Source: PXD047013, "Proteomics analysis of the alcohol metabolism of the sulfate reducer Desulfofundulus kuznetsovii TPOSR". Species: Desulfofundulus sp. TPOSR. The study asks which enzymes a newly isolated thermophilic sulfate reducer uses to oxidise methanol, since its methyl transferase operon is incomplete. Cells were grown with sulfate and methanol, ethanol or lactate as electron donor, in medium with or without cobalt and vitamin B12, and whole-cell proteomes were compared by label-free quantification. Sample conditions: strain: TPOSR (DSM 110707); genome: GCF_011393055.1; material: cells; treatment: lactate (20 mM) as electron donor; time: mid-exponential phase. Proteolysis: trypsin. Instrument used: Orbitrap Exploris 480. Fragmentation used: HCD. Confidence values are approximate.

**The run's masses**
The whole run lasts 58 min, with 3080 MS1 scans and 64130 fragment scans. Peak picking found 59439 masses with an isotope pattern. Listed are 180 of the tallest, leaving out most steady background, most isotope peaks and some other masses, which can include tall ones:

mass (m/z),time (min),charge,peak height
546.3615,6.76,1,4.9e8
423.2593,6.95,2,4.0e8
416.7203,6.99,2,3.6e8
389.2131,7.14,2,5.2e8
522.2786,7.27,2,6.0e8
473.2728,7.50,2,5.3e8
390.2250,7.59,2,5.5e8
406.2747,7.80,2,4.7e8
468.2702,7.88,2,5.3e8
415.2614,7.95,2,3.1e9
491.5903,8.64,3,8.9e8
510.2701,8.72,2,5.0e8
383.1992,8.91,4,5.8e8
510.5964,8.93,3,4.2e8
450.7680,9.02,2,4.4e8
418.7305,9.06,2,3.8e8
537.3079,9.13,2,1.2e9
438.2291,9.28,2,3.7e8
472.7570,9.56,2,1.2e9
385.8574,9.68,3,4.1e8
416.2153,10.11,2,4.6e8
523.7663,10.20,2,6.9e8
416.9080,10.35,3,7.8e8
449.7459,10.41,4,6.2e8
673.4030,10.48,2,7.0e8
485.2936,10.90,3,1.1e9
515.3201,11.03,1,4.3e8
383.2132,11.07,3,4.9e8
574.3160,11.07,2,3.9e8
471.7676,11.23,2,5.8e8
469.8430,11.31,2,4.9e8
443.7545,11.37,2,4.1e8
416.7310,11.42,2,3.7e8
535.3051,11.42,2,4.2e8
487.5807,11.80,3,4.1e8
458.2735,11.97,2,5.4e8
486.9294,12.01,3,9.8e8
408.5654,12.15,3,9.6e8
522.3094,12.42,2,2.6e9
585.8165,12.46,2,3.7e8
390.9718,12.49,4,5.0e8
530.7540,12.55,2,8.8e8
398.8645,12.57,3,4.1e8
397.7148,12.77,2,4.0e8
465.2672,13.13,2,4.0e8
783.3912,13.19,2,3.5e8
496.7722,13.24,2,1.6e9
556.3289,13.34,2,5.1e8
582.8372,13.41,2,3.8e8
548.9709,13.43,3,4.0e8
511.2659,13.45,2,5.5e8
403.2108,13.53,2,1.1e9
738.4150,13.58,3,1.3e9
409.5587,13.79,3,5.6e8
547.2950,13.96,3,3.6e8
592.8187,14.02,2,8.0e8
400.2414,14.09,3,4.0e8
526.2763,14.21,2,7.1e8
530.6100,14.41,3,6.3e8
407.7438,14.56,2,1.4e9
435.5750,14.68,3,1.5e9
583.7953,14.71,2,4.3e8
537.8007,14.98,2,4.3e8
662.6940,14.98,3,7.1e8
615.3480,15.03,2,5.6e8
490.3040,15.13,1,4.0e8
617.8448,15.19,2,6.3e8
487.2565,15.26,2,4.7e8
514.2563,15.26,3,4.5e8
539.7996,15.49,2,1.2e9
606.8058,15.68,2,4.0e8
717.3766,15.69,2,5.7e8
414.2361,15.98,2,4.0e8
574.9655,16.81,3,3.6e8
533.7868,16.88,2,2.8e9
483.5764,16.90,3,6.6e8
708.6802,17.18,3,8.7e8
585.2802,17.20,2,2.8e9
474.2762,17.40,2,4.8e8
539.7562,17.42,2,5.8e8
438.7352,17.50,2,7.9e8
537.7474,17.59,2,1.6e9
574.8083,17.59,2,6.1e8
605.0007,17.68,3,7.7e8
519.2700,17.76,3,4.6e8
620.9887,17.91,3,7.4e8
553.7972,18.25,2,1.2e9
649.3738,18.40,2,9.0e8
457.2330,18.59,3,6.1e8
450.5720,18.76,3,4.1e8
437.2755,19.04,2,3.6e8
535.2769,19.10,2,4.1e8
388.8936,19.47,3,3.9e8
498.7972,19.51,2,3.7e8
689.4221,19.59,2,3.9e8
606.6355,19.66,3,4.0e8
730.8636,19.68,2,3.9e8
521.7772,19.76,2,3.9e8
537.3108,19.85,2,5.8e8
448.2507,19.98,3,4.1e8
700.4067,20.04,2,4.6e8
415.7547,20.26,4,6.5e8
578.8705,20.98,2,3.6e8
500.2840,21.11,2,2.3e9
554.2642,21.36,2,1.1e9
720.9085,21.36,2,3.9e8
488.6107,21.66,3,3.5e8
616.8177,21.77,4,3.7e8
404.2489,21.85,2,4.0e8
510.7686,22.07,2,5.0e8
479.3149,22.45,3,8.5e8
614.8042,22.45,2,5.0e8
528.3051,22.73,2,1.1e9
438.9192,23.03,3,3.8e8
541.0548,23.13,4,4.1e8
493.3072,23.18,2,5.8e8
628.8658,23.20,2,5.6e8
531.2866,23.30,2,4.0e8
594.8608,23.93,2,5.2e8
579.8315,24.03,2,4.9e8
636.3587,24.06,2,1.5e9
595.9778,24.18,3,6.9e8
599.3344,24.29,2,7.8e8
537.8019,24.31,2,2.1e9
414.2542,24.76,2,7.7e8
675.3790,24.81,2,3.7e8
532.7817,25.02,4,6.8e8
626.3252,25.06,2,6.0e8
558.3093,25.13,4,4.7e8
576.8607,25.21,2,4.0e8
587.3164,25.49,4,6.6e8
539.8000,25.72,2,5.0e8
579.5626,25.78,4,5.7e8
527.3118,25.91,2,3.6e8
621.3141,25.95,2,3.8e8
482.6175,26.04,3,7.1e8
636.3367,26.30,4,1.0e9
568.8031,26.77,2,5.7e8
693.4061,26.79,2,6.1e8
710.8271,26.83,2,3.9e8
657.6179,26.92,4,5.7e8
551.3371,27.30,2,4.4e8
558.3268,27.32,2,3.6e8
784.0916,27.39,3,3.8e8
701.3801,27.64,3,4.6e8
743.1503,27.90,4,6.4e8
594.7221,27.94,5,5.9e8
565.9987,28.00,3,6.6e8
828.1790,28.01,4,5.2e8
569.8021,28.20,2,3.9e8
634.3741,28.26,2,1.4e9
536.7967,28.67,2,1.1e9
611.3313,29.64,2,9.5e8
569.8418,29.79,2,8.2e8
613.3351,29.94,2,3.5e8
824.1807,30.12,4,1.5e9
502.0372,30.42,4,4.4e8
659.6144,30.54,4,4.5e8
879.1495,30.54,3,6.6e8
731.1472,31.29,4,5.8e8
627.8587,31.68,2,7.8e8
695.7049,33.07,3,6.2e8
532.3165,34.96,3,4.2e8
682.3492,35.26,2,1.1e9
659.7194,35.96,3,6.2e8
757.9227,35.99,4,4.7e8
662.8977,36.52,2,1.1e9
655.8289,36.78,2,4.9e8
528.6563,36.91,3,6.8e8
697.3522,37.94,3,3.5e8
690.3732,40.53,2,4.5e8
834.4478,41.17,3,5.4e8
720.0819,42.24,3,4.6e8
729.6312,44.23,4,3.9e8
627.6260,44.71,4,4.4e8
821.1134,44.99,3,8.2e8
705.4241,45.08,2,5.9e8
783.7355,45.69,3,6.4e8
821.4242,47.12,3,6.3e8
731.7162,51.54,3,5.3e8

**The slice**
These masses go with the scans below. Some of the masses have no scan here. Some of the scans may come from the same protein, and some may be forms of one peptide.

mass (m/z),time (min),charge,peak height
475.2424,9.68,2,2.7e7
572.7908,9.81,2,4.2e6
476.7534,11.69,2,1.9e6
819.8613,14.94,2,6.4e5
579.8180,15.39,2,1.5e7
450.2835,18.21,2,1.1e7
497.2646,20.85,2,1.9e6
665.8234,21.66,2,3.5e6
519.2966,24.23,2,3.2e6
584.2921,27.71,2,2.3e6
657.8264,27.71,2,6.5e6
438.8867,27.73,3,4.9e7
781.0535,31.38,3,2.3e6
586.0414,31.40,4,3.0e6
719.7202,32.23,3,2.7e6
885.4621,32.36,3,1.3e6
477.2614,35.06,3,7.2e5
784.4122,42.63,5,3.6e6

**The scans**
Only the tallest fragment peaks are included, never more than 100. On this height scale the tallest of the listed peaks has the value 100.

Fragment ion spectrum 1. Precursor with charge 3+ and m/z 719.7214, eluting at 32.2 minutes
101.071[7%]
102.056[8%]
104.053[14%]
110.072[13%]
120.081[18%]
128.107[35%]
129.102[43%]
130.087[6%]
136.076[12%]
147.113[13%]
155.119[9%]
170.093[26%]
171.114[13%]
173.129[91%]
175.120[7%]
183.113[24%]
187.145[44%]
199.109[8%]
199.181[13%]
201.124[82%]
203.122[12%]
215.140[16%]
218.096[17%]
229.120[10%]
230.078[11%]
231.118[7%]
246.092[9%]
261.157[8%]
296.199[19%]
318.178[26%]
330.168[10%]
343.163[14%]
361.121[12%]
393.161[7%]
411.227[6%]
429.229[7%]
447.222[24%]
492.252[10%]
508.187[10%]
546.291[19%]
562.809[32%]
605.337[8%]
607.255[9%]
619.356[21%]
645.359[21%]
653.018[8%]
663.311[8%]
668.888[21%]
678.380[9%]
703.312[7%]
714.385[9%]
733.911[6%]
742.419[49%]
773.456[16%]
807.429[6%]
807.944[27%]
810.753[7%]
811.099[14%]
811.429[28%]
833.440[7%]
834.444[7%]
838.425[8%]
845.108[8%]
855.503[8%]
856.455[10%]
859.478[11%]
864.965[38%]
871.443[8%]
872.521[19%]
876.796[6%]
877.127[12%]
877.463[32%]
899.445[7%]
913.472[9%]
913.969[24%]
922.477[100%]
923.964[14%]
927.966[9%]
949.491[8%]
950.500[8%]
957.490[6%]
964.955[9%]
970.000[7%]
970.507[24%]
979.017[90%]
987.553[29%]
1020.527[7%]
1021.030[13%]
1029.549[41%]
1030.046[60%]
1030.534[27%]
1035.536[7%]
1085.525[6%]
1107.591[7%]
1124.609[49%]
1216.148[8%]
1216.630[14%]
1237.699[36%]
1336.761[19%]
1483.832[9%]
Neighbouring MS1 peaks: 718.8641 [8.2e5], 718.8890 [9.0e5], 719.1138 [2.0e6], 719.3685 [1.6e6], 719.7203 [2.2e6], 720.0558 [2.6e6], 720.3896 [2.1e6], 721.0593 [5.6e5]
Best candidate: VTLDNMFVIHDVKVVEGNK
How sure: 0.99
Lower-ranked matches: none found
Fragment annotation: 102.056: immonium E, 104.053: immonium M, 110.072: immonium H, 120.081: immonium F, 129.102: y1-H2O, 130.087: y1-NH3, 147.113: y1, 173.129: a2, 183.113: b2-H2O, 187.145: TL-CO internal, 201.124: b2, 215.140: TL internal, 218.096: NM-CO internal, 229.120: LD internal, 230.078: DN internal, 246.092: NM internal, 261.157: y2, 296.199: b3-H2O, 318.178: y3, 330.168: TLD internal, 343.163: LDN internal, 361.121: DNM internal, 393.161: NMF internal, 411.227: b4-H2O, 447.222: y4, 508.187: DNMF internal, 546.291: y5, 562.809: y10^2, 619.356: y11^2, 645.359: y6, 653.018: y17^3, 668.888: y12^2, 733.911: y13-NH3^2, 742.419: y13^2, 773.456: y7, 807.944: y14^2, 855.503: y8-NH3, 856.455: y15-NH3^2, 864.965: y15^2, 872.521: y8, 913.472: y16-H2O^2, 913.969: y16-NH3^2, 922.477: y16^2, 979.017: y17^2, 987.553: y9, 1020.527: y18-H2O^2, 1021.030: y18-NH3^2, 1029.549: y18^2, 1030.046: y18^2 M+1, 1107.591: y10-NH3, 1124.609: y10, 1237.699: y11, 1336.761: y12, 1483.832: y13

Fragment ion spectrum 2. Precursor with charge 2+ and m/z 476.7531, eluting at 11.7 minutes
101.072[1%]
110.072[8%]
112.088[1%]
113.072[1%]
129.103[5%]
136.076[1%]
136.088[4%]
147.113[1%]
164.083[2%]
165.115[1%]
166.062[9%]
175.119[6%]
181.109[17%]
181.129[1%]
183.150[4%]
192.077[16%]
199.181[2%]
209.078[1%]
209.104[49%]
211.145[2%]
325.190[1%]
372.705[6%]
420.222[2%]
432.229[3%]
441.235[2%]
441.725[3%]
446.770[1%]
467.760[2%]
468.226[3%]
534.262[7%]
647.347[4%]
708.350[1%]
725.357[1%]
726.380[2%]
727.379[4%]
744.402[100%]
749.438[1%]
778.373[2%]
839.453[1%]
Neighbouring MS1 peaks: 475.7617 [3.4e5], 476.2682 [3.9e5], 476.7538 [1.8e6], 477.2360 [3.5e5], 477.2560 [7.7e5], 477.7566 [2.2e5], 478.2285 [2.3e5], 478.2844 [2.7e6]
Best candidate: AHPINSSAR
How sure: 0.99
Lower-ranked matches: none found
Fragment annotation: 110.072: immonium H, 112.088: immonium R-NH3, 175.119: y1, 181.109: a2, 183.150: PI-CO internal, 209.104: b2, 211.145: PI internal, 325.190: PIN internal, 372.705: y7^2, 420.222: y4, 432.229: y8-H2O^2, 441.235: y8^2, 534.262: y5, 647.347: y6, 727.379: y7-NH3, 744.402: y7

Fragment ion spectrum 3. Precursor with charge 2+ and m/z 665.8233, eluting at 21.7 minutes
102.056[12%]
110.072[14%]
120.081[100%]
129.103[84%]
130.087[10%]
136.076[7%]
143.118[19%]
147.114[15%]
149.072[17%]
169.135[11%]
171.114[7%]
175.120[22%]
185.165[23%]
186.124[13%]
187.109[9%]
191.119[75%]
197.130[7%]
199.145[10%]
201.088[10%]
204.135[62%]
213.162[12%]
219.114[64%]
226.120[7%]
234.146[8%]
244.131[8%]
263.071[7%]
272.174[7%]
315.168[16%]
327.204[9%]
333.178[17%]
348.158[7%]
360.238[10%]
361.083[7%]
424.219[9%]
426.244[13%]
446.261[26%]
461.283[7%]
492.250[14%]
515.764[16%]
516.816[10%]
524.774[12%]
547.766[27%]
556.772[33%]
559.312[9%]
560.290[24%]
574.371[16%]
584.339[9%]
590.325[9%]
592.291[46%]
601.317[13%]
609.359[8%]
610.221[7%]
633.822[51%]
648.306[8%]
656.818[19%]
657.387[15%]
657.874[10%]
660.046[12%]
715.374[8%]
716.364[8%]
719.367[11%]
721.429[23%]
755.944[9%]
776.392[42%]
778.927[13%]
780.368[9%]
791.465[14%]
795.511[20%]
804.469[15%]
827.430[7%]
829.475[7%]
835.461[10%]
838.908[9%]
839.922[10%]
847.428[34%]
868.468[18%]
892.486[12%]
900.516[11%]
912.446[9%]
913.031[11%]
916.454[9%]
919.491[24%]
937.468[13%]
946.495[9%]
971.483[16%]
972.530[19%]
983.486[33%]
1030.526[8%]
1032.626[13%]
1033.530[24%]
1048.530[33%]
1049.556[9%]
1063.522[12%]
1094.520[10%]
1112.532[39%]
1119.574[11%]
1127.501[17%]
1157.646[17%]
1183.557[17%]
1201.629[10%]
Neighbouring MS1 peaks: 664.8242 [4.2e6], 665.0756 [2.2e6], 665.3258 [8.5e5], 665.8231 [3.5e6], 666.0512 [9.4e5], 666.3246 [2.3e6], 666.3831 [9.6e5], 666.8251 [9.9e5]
Best candidate: FAEDM(ox)FKLEGK
How sure: 0.99
Lower-ranked matches: none found
Fragment annotation: 102.056: immonium E, 120.081: immonium F, 129.103: y1-H2O, 130.087: y1-NH3, 147.114: y1, 186.124: y2-H2O, 187.109: y2-NH3, 191.119: a2, 204.135: y2, 219.114: b2, 315.168: y3-H2O, 333.178: y3, 348.158: b3, 446.261: y4, 492.250: y8^2, 524.774: y9-CH4SO^2, 547.766: y9-H2O^2, 556.772: y9^2, 560.290: y10-CH4SO^2, 592.291: y10^2, 610.221: b5, 633.822: p-CH4SO^2, 656.818: p-H2O^2, 721.429: y6, 804.469: y7-CH4SO, 868.468: y7, 919.491: y8-CH4SO, 983.486: y8, 1048.530: y9-CH4SO, 1094.520: y9-H2O, 1112.532: y9, 1119.574: y10-CH4SO, 1127.501: b9, 1183.557: y10

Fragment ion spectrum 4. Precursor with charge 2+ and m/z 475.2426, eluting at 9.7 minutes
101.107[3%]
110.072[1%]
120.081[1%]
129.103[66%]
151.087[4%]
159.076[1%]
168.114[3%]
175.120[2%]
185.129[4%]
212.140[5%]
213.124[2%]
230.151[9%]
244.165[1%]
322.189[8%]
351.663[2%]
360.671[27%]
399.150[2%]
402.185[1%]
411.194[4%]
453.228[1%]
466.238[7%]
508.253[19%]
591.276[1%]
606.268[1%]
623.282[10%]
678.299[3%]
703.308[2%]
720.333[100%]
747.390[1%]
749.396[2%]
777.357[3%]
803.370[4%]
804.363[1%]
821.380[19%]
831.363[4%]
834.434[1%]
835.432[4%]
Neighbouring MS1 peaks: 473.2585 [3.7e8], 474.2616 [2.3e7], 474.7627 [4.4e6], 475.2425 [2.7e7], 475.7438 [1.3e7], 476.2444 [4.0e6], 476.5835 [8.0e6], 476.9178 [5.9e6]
Best candidate: KTPDGEFR
How sure: 0.99
Lower-ranked matches: none found
Fragment annotation: 101.107: a1, 120.081: immonium F, 175.120: y1, 212.140: b2-H2O, 213.124: b2-NH3, 230.151: b2, 322.189: y2, 351.663: y6-H2O^2, 360.671: y6^2, 399.150: PDGE internal, 402.185: y7-H2O^2, 411.194: y7^2, 466.238: p-H2O^2, 508.253: y4, 623.282: y5, 703.308: y6-NH3, 720.333: y6, 803.370: y7-H2O, 821.380: y7

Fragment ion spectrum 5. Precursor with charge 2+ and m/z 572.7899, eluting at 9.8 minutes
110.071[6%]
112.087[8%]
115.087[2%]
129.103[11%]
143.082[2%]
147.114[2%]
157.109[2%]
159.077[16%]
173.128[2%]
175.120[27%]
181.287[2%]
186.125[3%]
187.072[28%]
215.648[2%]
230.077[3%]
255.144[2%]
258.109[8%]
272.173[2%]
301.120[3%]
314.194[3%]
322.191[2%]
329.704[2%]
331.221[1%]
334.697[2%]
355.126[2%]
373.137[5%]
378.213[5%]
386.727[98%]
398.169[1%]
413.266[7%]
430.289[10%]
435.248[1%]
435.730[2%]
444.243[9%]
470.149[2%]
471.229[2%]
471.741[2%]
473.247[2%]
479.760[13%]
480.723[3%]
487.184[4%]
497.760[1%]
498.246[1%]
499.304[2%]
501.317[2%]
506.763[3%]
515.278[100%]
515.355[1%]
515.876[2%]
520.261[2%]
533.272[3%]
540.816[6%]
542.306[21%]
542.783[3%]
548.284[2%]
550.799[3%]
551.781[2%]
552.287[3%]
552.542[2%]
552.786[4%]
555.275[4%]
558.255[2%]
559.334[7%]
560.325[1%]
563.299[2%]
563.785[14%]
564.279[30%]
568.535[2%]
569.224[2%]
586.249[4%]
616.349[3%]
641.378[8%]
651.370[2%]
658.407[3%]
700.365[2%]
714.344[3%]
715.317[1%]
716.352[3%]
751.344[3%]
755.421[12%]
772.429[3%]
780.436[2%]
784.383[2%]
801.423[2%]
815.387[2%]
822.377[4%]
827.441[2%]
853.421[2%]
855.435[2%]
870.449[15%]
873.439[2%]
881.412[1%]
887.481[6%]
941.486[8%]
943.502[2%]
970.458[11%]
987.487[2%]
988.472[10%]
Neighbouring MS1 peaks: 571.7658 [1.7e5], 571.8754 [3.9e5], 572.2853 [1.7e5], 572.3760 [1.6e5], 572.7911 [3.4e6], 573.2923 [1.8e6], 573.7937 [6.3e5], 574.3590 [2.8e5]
Best candidate: DAADNVEVRR
How sure: 0.99
Lower-ranked matches: none found
Fragment annotation: 112.087: immonium R-NH3, 115.087: AA-CO internal, 143.082: AA internal, 157.109: y1-H2O, 159.077: a2, 175.120: y1, 187.072: b2, 230.077: DN internal, 258.109: b3, 314.194: y2-NH3, 329.704: y5^2, 331.221: y2, 355.126: b4-H2O, 373.137: b4, 378.213: y6-NH3^2, 386.727: y6^2, 413.266: y3-NH3, 430.289: y3, 435.730: y7-NH3^2, 444.243: y7^2, 470.149: b5-NH3, 479.760: y8^2, 487.184: b5, 506.763: y9-NH3^2, 515.278: y9^2, 542.306: y4-NH3, 558.255: a6, 559.334: y4, 563.785: p-H2O^2, 564.279: p-NH3^2, 569.224: b6-NH3, 586.249: b6, 641.378: y5-NH3, 658.407: y5, 755.421: y6-NH3, 870.449: y7-NH3, 887.481: y7, 941.486: y8-NH3, 970.458: b9

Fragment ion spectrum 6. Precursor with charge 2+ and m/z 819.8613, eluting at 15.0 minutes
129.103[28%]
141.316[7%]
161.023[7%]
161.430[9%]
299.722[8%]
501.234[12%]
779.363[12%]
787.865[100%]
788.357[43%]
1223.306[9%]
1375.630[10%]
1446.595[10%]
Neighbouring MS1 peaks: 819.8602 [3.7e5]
Best candidate: KAGEDAEEMVQEM(ox)R
How sure: 0.30
Lower-ranked matches: KAGEDAEEM(ox)VQEMR [0.30]; anything else [0.40]
The peaks do not settle the modification site.
Fragment annotation for the leading candidate: 501.234: b5, 787.865: p-CH4SO^2, 1446.595: b13-H2O

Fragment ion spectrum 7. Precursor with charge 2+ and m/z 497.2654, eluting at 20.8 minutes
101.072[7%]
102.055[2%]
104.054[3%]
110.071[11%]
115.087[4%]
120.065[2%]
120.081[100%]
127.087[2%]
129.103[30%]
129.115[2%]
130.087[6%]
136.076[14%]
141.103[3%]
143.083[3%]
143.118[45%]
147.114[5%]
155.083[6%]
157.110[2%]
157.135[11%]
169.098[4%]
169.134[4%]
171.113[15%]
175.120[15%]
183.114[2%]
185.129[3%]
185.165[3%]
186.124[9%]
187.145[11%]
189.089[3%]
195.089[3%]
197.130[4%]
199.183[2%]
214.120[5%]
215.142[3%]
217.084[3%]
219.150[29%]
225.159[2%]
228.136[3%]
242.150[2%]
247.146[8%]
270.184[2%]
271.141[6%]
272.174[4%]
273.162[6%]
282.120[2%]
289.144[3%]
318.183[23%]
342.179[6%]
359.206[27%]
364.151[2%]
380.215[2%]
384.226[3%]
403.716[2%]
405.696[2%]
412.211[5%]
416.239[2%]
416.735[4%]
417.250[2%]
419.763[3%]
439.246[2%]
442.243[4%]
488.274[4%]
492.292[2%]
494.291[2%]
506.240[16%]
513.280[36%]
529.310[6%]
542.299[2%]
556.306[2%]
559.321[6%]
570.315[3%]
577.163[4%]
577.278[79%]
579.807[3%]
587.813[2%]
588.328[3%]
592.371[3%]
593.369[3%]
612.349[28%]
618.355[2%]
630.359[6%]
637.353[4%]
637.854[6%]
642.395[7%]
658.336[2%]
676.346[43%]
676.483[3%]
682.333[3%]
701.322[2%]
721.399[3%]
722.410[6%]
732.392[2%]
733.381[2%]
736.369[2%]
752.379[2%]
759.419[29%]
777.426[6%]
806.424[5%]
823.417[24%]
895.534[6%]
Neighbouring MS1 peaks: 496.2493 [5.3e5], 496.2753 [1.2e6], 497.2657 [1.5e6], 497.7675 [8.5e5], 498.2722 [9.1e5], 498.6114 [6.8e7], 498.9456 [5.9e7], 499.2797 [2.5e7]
Best candidate: GLFVAM(ox)PSR
How sure: 0.99
Lower-ranked matches: none found
Fragment annotation: 104.054: immonium M, 120.081: immonium F, 129.115: immonium R, 143.118: a2, 157.110: y1-H2O, 171.113: b2, 175.120: y1, 219.150: FV-CO internal, 247.146: FV internal, 289.144: y5^2, 318.183: b3, 342.179: y3-NH3, 359.206: y3, 380.215: y7-CH4SO^2, 412.211: y7^2, 417.250: b4, 442.243: y4-CH4SO, 506.240: y4, 513.280: y5-CH4SO, 577.278: y5, 612.349: y6-CH4SO, 658.336: y6-H2O, 676.346: y6, 759.419: y7-CH4SO, 823.417: y7

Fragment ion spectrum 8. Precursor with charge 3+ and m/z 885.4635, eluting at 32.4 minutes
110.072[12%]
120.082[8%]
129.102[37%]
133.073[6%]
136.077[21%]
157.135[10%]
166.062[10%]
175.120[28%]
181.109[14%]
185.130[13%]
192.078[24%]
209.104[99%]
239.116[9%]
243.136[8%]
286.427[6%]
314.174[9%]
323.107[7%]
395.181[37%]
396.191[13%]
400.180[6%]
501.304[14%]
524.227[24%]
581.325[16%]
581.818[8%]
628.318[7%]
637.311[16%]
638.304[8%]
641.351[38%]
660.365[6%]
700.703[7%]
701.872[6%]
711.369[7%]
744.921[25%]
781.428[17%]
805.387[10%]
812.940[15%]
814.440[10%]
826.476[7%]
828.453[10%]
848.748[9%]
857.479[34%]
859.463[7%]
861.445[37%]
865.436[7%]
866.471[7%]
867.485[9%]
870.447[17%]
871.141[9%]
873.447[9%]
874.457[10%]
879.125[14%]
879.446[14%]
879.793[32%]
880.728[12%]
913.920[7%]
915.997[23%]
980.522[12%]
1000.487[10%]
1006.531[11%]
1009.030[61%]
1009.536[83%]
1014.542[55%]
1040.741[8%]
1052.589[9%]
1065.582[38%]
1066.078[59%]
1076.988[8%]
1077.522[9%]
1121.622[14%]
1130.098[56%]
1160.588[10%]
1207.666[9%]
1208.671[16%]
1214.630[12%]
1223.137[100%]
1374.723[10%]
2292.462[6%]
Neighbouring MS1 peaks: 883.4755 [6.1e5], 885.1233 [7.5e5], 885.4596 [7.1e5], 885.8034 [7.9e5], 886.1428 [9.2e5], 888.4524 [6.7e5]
Best candidate: AHWELGETLDIIDFERGAKVAGAR
How sure: 0.90
Lower-ranked matches: none found
Fragment annotation: 110.072: immonium H, 120.082: immonium F, 175.120: y1, 181.109: a2, 209.104: b2, 395.181: b3, 524.227: b4, 581.325: y11^2, 637.311: b5, 857.479: y16-NH3^2, 879.446: p-H2O^3, 879.793: p-NH3^3, 1009.536: y19^2, 1066.078: y20^2, 1214.630: y22-H2O^2

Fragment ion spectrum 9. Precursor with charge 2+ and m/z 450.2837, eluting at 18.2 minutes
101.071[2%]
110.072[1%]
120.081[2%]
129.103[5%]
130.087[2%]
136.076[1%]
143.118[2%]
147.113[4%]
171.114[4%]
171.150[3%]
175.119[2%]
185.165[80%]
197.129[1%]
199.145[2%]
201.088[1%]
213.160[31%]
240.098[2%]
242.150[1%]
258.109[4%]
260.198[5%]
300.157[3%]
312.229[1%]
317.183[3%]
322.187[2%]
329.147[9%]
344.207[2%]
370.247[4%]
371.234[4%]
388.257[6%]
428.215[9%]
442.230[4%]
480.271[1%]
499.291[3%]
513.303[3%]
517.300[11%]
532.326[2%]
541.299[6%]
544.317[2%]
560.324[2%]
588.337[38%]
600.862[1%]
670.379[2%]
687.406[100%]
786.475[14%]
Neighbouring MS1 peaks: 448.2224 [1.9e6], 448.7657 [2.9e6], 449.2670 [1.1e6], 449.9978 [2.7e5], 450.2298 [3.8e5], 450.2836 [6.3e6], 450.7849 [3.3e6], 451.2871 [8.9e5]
Best candidate: LVVAEQLK
How sure: 0.99
Lower-ranked matches: none found
Fragment annotation: 101.071: immonium Q, 129.103: y1-H2O, 130.087: y1-NH3, 143.118: VA-CO internal, 147.113: y1, 171.114: VA internal, 171.150: VV-CO internal, 185.165: a2, 199.145: VV internal, 201.088: AE internal, 213.160: b2, 240.098: EQ-H2O internal, 242.150: QL internal, 258.109: EQ internal, 260.198: y2, 300.157: VAE internal, 312.229: b3, 329.147: AEQ internal, 344.207: y6^2, 370.247: y3-H2O, 371.234: y3-NH3, 388.257: y3, 428.215: VAEQ internal, 442.230: AEQL internal, 499.291: y4-H2O, 517.300: y4, 588.337: y5, 670.379: y6-NH3, 687.406: y6, 786.475: y7

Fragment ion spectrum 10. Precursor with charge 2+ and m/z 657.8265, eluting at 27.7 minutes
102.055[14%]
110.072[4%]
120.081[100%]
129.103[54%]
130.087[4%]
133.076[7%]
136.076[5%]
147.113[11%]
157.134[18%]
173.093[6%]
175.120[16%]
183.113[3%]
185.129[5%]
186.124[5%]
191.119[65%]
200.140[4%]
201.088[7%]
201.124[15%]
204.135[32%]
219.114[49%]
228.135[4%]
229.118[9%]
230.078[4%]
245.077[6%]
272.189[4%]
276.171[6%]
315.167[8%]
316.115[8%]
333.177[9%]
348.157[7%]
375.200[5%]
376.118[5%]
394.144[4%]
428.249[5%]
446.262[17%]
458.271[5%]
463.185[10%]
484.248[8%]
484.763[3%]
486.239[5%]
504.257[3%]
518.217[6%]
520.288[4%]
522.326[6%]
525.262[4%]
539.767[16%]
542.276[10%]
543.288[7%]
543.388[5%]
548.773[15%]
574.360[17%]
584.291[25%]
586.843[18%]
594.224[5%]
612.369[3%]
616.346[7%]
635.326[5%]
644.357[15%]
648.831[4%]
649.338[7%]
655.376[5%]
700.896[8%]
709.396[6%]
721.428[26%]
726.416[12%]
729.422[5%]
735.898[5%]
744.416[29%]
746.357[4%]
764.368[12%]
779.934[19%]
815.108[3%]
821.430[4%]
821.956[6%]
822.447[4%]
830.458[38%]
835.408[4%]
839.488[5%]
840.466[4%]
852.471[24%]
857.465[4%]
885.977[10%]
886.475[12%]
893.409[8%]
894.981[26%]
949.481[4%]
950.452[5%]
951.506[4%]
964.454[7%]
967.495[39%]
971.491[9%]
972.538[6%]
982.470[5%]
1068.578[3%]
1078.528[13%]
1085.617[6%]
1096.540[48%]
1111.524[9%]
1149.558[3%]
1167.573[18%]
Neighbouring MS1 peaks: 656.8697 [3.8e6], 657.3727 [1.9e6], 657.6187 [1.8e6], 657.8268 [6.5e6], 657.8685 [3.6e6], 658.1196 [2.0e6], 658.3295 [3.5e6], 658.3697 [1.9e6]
Relative to scan 3, the neutral mass is about 15.99 Da lighter. Shared peaks include that scan's b2, b3, y1, y2, y3, y4 and y6. Moved by the same mass, divided by the ion's charge: scan 3's b5 to 594.224, b9 to 1111.524, y7 to 852.471, y8 to 967.495, y8^2 to 484.248.
Best candidate: FAEDMFKLEGK
How sure: 0.99
Lower-ranked matches: none found
Fragment annotation: 102.055: immonium E, 120.081: immonium F, 129.103: y1-H2O, 130.087: y1-NH3, 147.113: y1, 173.093: AE-CO internal, 186.124: y2-H2O, 191.119: a2, 201.088: AE internal, 204.135: y2, 219.114: b2, 245.077: ED internal, 276.171: FK internal, 315.167: y3-H2O, 316.115: AED internal, 333.177: y3, 348.157: b3, 376.118: EDM internal, 394.144: DMF internal, 428.249: y4-H2O, 446.262: y4, 463.185: b4, 484.248: y8^2, 539.767: y9-H2O^2, 548.773: y9^2, 574.360: y5, 584.291: y10^2, 594.224: b5, 721.428: y6, 852.471: y7, 949.481: y8-H2O, 964.454: b8-H2O, 967.495: y8, 982.470: b8, 1078.528: y9-H2O, 1096.540: y9, 1111.524: b9, 1149.558: y10-H2O, 1167.573: y10

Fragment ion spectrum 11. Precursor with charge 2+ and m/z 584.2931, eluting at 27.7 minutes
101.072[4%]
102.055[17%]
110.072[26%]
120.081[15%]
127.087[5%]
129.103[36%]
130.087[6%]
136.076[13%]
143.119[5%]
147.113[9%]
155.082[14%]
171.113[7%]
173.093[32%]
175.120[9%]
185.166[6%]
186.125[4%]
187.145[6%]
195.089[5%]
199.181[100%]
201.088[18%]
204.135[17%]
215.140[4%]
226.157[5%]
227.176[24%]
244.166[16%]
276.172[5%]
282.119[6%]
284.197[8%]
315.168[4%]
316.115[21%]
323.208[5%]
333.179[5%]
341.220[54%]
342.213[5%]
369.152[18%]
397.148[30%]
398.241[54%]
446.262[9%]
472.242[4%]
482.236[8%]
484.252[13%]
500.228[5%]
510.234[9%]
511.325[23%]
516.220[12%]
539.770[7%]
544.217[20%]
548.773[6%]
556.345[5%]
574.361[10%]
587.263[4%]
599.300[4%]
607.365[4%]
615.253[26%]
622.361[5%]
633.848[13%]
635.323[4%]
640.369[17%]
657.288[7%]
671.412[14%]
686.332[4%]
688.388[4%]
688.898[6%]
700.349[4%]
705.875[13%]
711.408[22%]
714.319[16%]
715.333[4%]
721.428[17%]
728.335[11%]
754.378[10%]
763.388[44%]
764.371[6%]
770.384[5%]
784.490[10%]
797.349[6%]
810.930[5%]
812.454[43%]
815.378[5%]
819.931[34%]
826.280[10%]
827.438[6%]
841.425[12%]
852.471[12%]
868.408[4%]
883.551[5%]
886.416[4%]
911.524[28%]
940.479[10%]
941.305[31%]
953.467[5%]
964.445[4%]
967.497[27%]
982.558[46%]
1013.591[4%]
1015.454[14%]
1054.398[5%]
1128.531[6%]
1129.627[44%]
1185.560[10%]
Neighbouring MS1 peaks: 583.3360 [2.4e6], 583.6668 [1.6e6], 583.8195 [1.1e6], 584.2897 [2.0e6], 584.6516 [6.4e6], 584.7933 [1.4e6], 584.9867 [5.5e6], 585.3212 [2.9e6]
Compared with scan 10, the neutral mass is about 147.07 Da lighter. The two peak together, so the shorter may have broken off the longer in the ion source. Shared peaks include scan 10's y3, y4, y5, y6, y7, y8, y8^2 and y9^2. Shifted by that mass: that scan's b3 to 201.088 (b2 here), b4 to 316.115 (b3 here), b9 to 964.445 (b8 here).
Best candidate: AEDMFKLEGK
How sure: 0.99
Lower-ranked matches: none found
Fragment annotation: 102.055: immonium E, 120.081: immonium F, 129.103: y1-H2O, 130.087: y1-NH3, 147.113: y1, 173.093: a2, 186.125: y2-H2O, 201.088: b2, 204.135: y2, 315.168: y3-H2O, 316.115: b3, 333.179: y3, 446.262: y4, 484.252: y8^2, 539.770: y9-H2O^2, 548.773: y9^2, 556.345: y5-H2O, 574.361: y5, 721.428: y6, 852.471: y7, 964.445: b8, 967.497: y8

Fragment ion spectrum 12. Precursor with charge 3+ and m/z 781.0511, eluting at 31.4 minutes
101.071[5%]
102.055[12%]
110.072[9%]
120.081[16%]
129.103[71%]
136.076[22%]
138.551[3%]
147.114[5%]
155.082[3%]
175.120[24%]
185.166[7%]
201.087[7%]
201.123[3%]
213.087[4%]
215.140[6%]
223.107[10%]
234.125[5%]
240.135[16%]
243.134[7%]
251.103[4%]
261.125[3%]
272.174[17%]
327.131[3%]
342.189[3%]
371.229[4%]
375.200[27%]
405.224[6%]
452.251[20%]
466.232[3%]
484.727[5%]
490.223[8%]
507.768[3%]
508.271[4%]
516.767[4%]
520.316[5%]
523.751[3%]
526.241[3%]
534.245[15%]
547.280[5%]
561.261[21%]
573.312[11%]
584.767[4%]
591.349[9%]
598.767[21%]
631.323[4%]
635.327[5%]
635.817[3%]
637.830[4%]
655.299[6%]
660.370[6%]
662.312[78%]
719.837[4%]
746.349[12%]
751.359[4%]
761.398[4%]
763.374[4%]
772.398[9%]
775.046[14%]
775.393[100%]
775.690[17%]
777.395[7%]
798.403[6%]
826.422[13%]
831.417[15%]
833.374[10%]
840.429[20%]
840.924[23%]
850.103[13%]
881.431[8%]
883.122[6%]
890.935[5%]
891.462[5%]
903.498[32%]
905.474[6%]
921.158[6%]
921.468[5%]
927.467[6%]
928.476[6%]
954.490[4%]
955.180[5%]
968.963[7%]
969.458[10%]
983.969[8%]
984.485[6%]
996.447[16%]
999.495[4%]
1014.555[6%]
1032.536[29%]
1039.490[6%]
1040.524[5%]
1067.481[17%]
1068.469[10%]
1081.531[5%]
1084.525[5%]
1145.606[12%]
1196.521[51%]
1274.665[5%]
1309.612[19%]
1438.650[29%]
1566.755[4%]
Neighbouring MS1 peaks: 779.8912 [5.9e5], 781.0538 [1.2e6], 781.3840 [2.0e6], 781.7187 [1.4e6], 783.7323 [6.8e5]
Best candidate: FTRPEDSYAELEKLTADAER
How sure: 0.99
Lower-ranked matches: none found
Fragment annotation: 102.055: immonium E, 120.081: immonium F, 136.076: immonium Y, 175.120: y1, 201.087: AE internal, 215.140: LT internal, 223.107: SY-CO internal, 243.134: EL internal, 251.103: SY internal, 371.229: LEK internal, 375.200: y3, 405.224: b3, 452.251: y8^2, 490.223: y4, 507.768: y9-H2O^2, 508.271: y9-H2O^2 M+1, 516.767: y9^2, 534.245: b9^2, 561.261: y5, 573.312: y10^2, 598.767: b10^2, 631.323: b5, 637.830: y11^2, 655.299: b11^2, 662.312: y6, 719.837: b12^2, 746.349: b6, 775.046: p-H2O^3, 775.393: y7, 798.403: y14^2, 831.417: b14-H2O^2, 833.374: b7, 840.429: b14^2, 840.924: b14^2 M+1, 890.935: b15^2, 903.498: y8, 968.963: y17^2, 969.458: y17^2 M+1, 983.969: b17^2, 996.447: b8, 1032.536: y9, 1039.490: a9, 1067.481: b9, 1145.606: y10, 1196.521: b10, 1274.665: y11, 1309.612: b11, 1438.650: b12, 1566.755: b13

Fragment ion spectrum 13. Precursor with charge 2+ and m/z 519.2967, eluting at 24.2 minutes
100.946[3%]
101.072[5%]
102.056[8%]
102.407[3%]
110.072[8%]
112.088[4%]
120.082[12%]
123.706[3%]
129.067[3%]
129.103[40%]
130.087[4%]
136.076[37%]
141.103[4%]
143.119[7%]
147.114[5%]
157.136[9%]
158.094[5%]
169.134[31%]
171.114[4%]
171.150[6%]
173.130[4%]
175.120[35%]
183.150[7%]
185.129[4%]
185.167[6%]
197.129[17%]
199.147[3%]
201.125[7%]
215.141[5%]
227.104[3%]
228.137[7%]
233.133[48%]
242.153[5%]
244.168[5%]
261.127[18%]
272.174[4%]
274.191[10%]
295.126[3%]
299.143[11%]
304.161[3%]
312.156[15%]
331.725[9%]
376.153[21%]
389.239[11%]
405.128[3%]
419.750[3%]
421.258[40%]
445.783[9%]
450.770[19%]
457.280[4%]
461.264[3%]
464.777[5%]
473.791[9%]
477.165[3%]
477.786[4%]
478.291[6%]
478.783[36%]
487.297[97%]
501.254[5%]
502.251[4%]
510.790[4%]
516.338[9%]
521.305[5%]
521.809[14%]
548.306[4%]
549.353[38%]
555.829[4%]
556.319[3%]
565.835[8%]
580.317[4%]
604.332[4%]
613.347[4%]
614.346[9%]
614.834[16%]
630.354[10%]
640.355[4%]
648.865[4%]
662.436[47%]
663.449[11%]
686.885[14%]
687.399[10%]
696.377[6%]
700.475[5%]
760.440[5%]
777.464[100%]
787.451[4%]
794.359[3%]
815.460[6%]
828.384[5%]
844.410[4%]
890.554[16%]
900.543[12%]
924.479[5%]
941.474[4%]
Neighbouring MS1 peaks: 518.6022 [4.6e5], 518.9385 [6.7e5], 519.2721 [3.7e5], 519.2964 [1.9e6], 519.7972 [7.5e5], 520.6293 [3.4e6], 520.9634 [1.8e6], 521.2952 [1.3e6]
Best candidate: M(ox)LDLKFVR
How sure: 0.99
Lower-ranked matches: none found
Fragment annotation: 112.088: immonium R-NH3, 120.082: immonium F, 158.094: y1-NH3, 175.120: y1, 197.129: b2-CH4SO, 233.133: a2, 261.127: b2, 274.191: y2, 312.156: b3-CH4SO, 331.725: y5^2, 376.153: b3, 389.239: y6^2, 421.258: y3, 445.783: y7^2, 487.297: p-CH4SO^2, 510.790: p-NH3^2, 549.353: y4, 662.436: y5, 760.440: y6-NH3, 777.464: y6, 890.554: y7

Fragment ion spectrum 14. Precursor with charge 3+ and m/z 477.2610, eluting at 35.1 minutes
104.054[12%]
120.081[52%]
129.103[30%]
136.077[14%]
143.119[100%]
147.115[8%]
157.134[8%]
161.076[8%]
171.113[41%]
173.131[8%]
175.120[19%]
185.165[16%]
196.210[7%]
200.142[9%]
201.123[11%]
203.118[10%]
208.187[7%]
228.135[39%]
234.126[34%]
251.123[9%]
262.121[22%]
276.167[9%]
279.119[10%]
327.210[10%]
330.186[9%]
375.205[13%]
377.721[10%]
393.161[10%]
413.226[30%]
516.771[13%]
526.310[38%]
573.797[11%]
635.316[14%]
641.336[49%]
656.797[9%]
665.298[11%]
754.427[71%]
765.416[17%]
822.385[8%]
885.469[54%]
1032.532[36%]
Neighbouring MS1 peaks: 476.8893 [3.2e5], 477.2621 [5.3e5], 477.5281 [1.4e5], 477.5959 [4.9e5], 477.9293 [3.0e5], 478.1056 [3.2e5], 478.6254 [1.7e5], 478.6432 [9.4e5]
Best candidate: AVINFMLDLHTR
How sure: 0.99
Lower-ranked matches: none found
Fragment annotation: 104.054: immonium M, 120.081: immonium F, 143.119: a2, 171.113: b2, 175.120: y1, 200.142: IN-CO internal, 228.135: IN internal, 234.126: NF-CO internal, 251.123: FM-CO internal, 262.121: NF internal, 276.167: y2, 279.119: FM internal, 375.205: INF internal, 377.721: y6^2, 393.161: NFM internal, 413.226: y3, 516.771: y8^2, 526.310: y4, 573.797: y9^2, 641.336: y5, 754.427: y6, 885.469: y7, 1032.532: y8

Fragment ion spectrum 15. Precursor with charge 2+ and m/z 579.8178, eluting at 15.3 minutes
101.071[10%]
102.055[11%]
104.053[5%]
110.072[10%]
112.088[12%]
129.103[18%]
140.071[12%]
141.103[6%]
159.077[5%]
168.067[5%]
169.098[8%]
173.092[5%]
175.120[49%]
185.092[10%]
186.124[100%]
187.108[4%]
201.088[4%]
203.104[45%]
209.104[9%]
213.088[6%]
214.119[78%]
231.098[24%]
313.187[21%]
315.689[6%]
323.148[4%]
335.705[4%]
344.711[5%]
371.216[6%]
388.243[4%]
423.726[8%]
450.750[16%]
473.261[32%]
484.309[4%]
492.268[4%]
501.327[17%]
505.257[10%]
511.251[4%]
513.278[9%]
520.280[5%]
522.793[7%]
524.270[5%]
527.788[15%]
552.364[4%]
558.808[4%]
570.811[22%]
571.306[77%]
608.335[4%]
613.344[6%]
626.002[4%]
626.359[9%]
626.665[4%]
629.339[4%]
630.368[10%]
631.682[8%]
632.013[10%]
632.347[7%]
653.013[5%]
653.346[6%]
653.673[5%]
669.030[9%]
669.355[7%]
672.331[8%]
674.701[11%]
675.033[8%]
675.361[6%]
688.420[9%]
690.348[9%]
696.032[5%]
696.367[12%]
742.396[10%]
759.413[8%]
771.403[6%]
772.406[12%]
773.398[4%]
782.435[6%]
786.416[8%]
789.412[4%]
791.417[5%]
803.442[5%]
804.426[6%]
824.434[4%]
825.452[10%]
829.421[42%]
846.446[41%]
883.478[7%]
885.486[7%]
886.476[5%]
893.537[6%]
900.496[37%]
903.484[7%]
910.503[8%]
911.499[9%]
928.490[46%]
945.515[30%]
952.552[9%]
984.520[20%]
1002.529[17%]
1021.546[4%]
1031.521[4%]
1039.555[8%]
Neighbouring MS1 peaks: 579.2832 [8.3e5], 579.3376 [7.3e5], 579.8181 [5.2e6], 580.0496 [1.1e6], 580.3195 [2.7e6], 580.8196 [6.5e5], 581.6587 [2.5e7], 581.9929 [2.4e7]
Best candidate: NVVSEEIGRR
How sure: 0.99
Lower-ranked matches: none found
Fragment annotation: 102.055: immonium E, 112.088: immonium R-NH3, 169.098: VS-H2O internal, 175.120: y1, 186.124: a2, 187.108: VS internal, 214.119: b2, 313.187: b3, 315.689: y5^2, 371.216: y3-NH3, 388.243: y3, 423.726: y7^2, 473.261: y8^2, 501.327: y4, 511.251: b5-H2O, 522.793: y9^2, 570.811: p-H2O^2, 571.306: p-NH3^2, 613.344: y5-NH3, 630.368: y5, 759.413: y6, 829.421: y7-NH3, 846.446: y7, 928.490: y8-NH3, 945.515: y8, 984.520: b9

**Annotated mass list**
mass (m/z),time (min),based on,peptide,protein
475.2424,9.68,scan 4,KTPDGEFR,spoVG
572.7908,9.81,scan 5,DAADNVEVRR,serS
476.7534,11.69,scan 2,AHPINSSAR,spoVG
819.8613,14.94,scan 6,KAGEDAEEMVQEM(ox)R (only a guess),"serS, if the peptide is right"
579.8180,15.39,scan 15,NVVSEEIGRR,serS
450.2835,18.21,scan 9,LVVAEQLK,a variant or close relative of serS
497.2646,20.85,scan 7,GLFVAM(ox)PSR,spoVG
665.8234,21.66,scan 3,FAEDM(ox)FKLEGK,serS
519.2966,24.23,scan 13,M(ox)LDLKFVR,serS
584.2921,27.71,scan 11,AEDMFKLEGK,serS
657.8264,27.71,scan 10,FAEDMFKLEGK,serS
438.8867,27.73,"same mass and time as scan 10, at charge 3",FAEDMFKLEGK,serS
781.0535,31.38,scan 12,FTRPEDSYAELEKLTADAER,serS
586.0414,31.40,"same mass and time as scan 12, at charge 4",FTRPEDSYAELEKLTADAER,serS
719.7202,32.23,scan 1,VTLDNMFVIHDVKVVEGNK,spoVG
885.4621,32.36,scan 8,AHWELGETLDIIDFERGAKVAGAR,serS
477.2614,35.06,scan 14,AVINFMLDLHTR,serS
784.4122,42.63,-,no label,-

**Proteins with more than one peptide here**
- Scans 1, 2, 4 and 7: 4 peptides of Putative septation protein SpoVG (spoVG, A0A1M6CUM7, Desulfofundulus thermosubterraneus). These scans cover residues 23-58 and 61-69 of its 84 residues.
- Scans 3, 5, 8, 9, 10, 11, 12, 13, 14 and 15: 9 peptides of Serine--tRNA ligase (serS, A0A1M6LFE2, Desulfofundulus thermosubterraneus) or of its close relatives. Scan 6 may belong here too.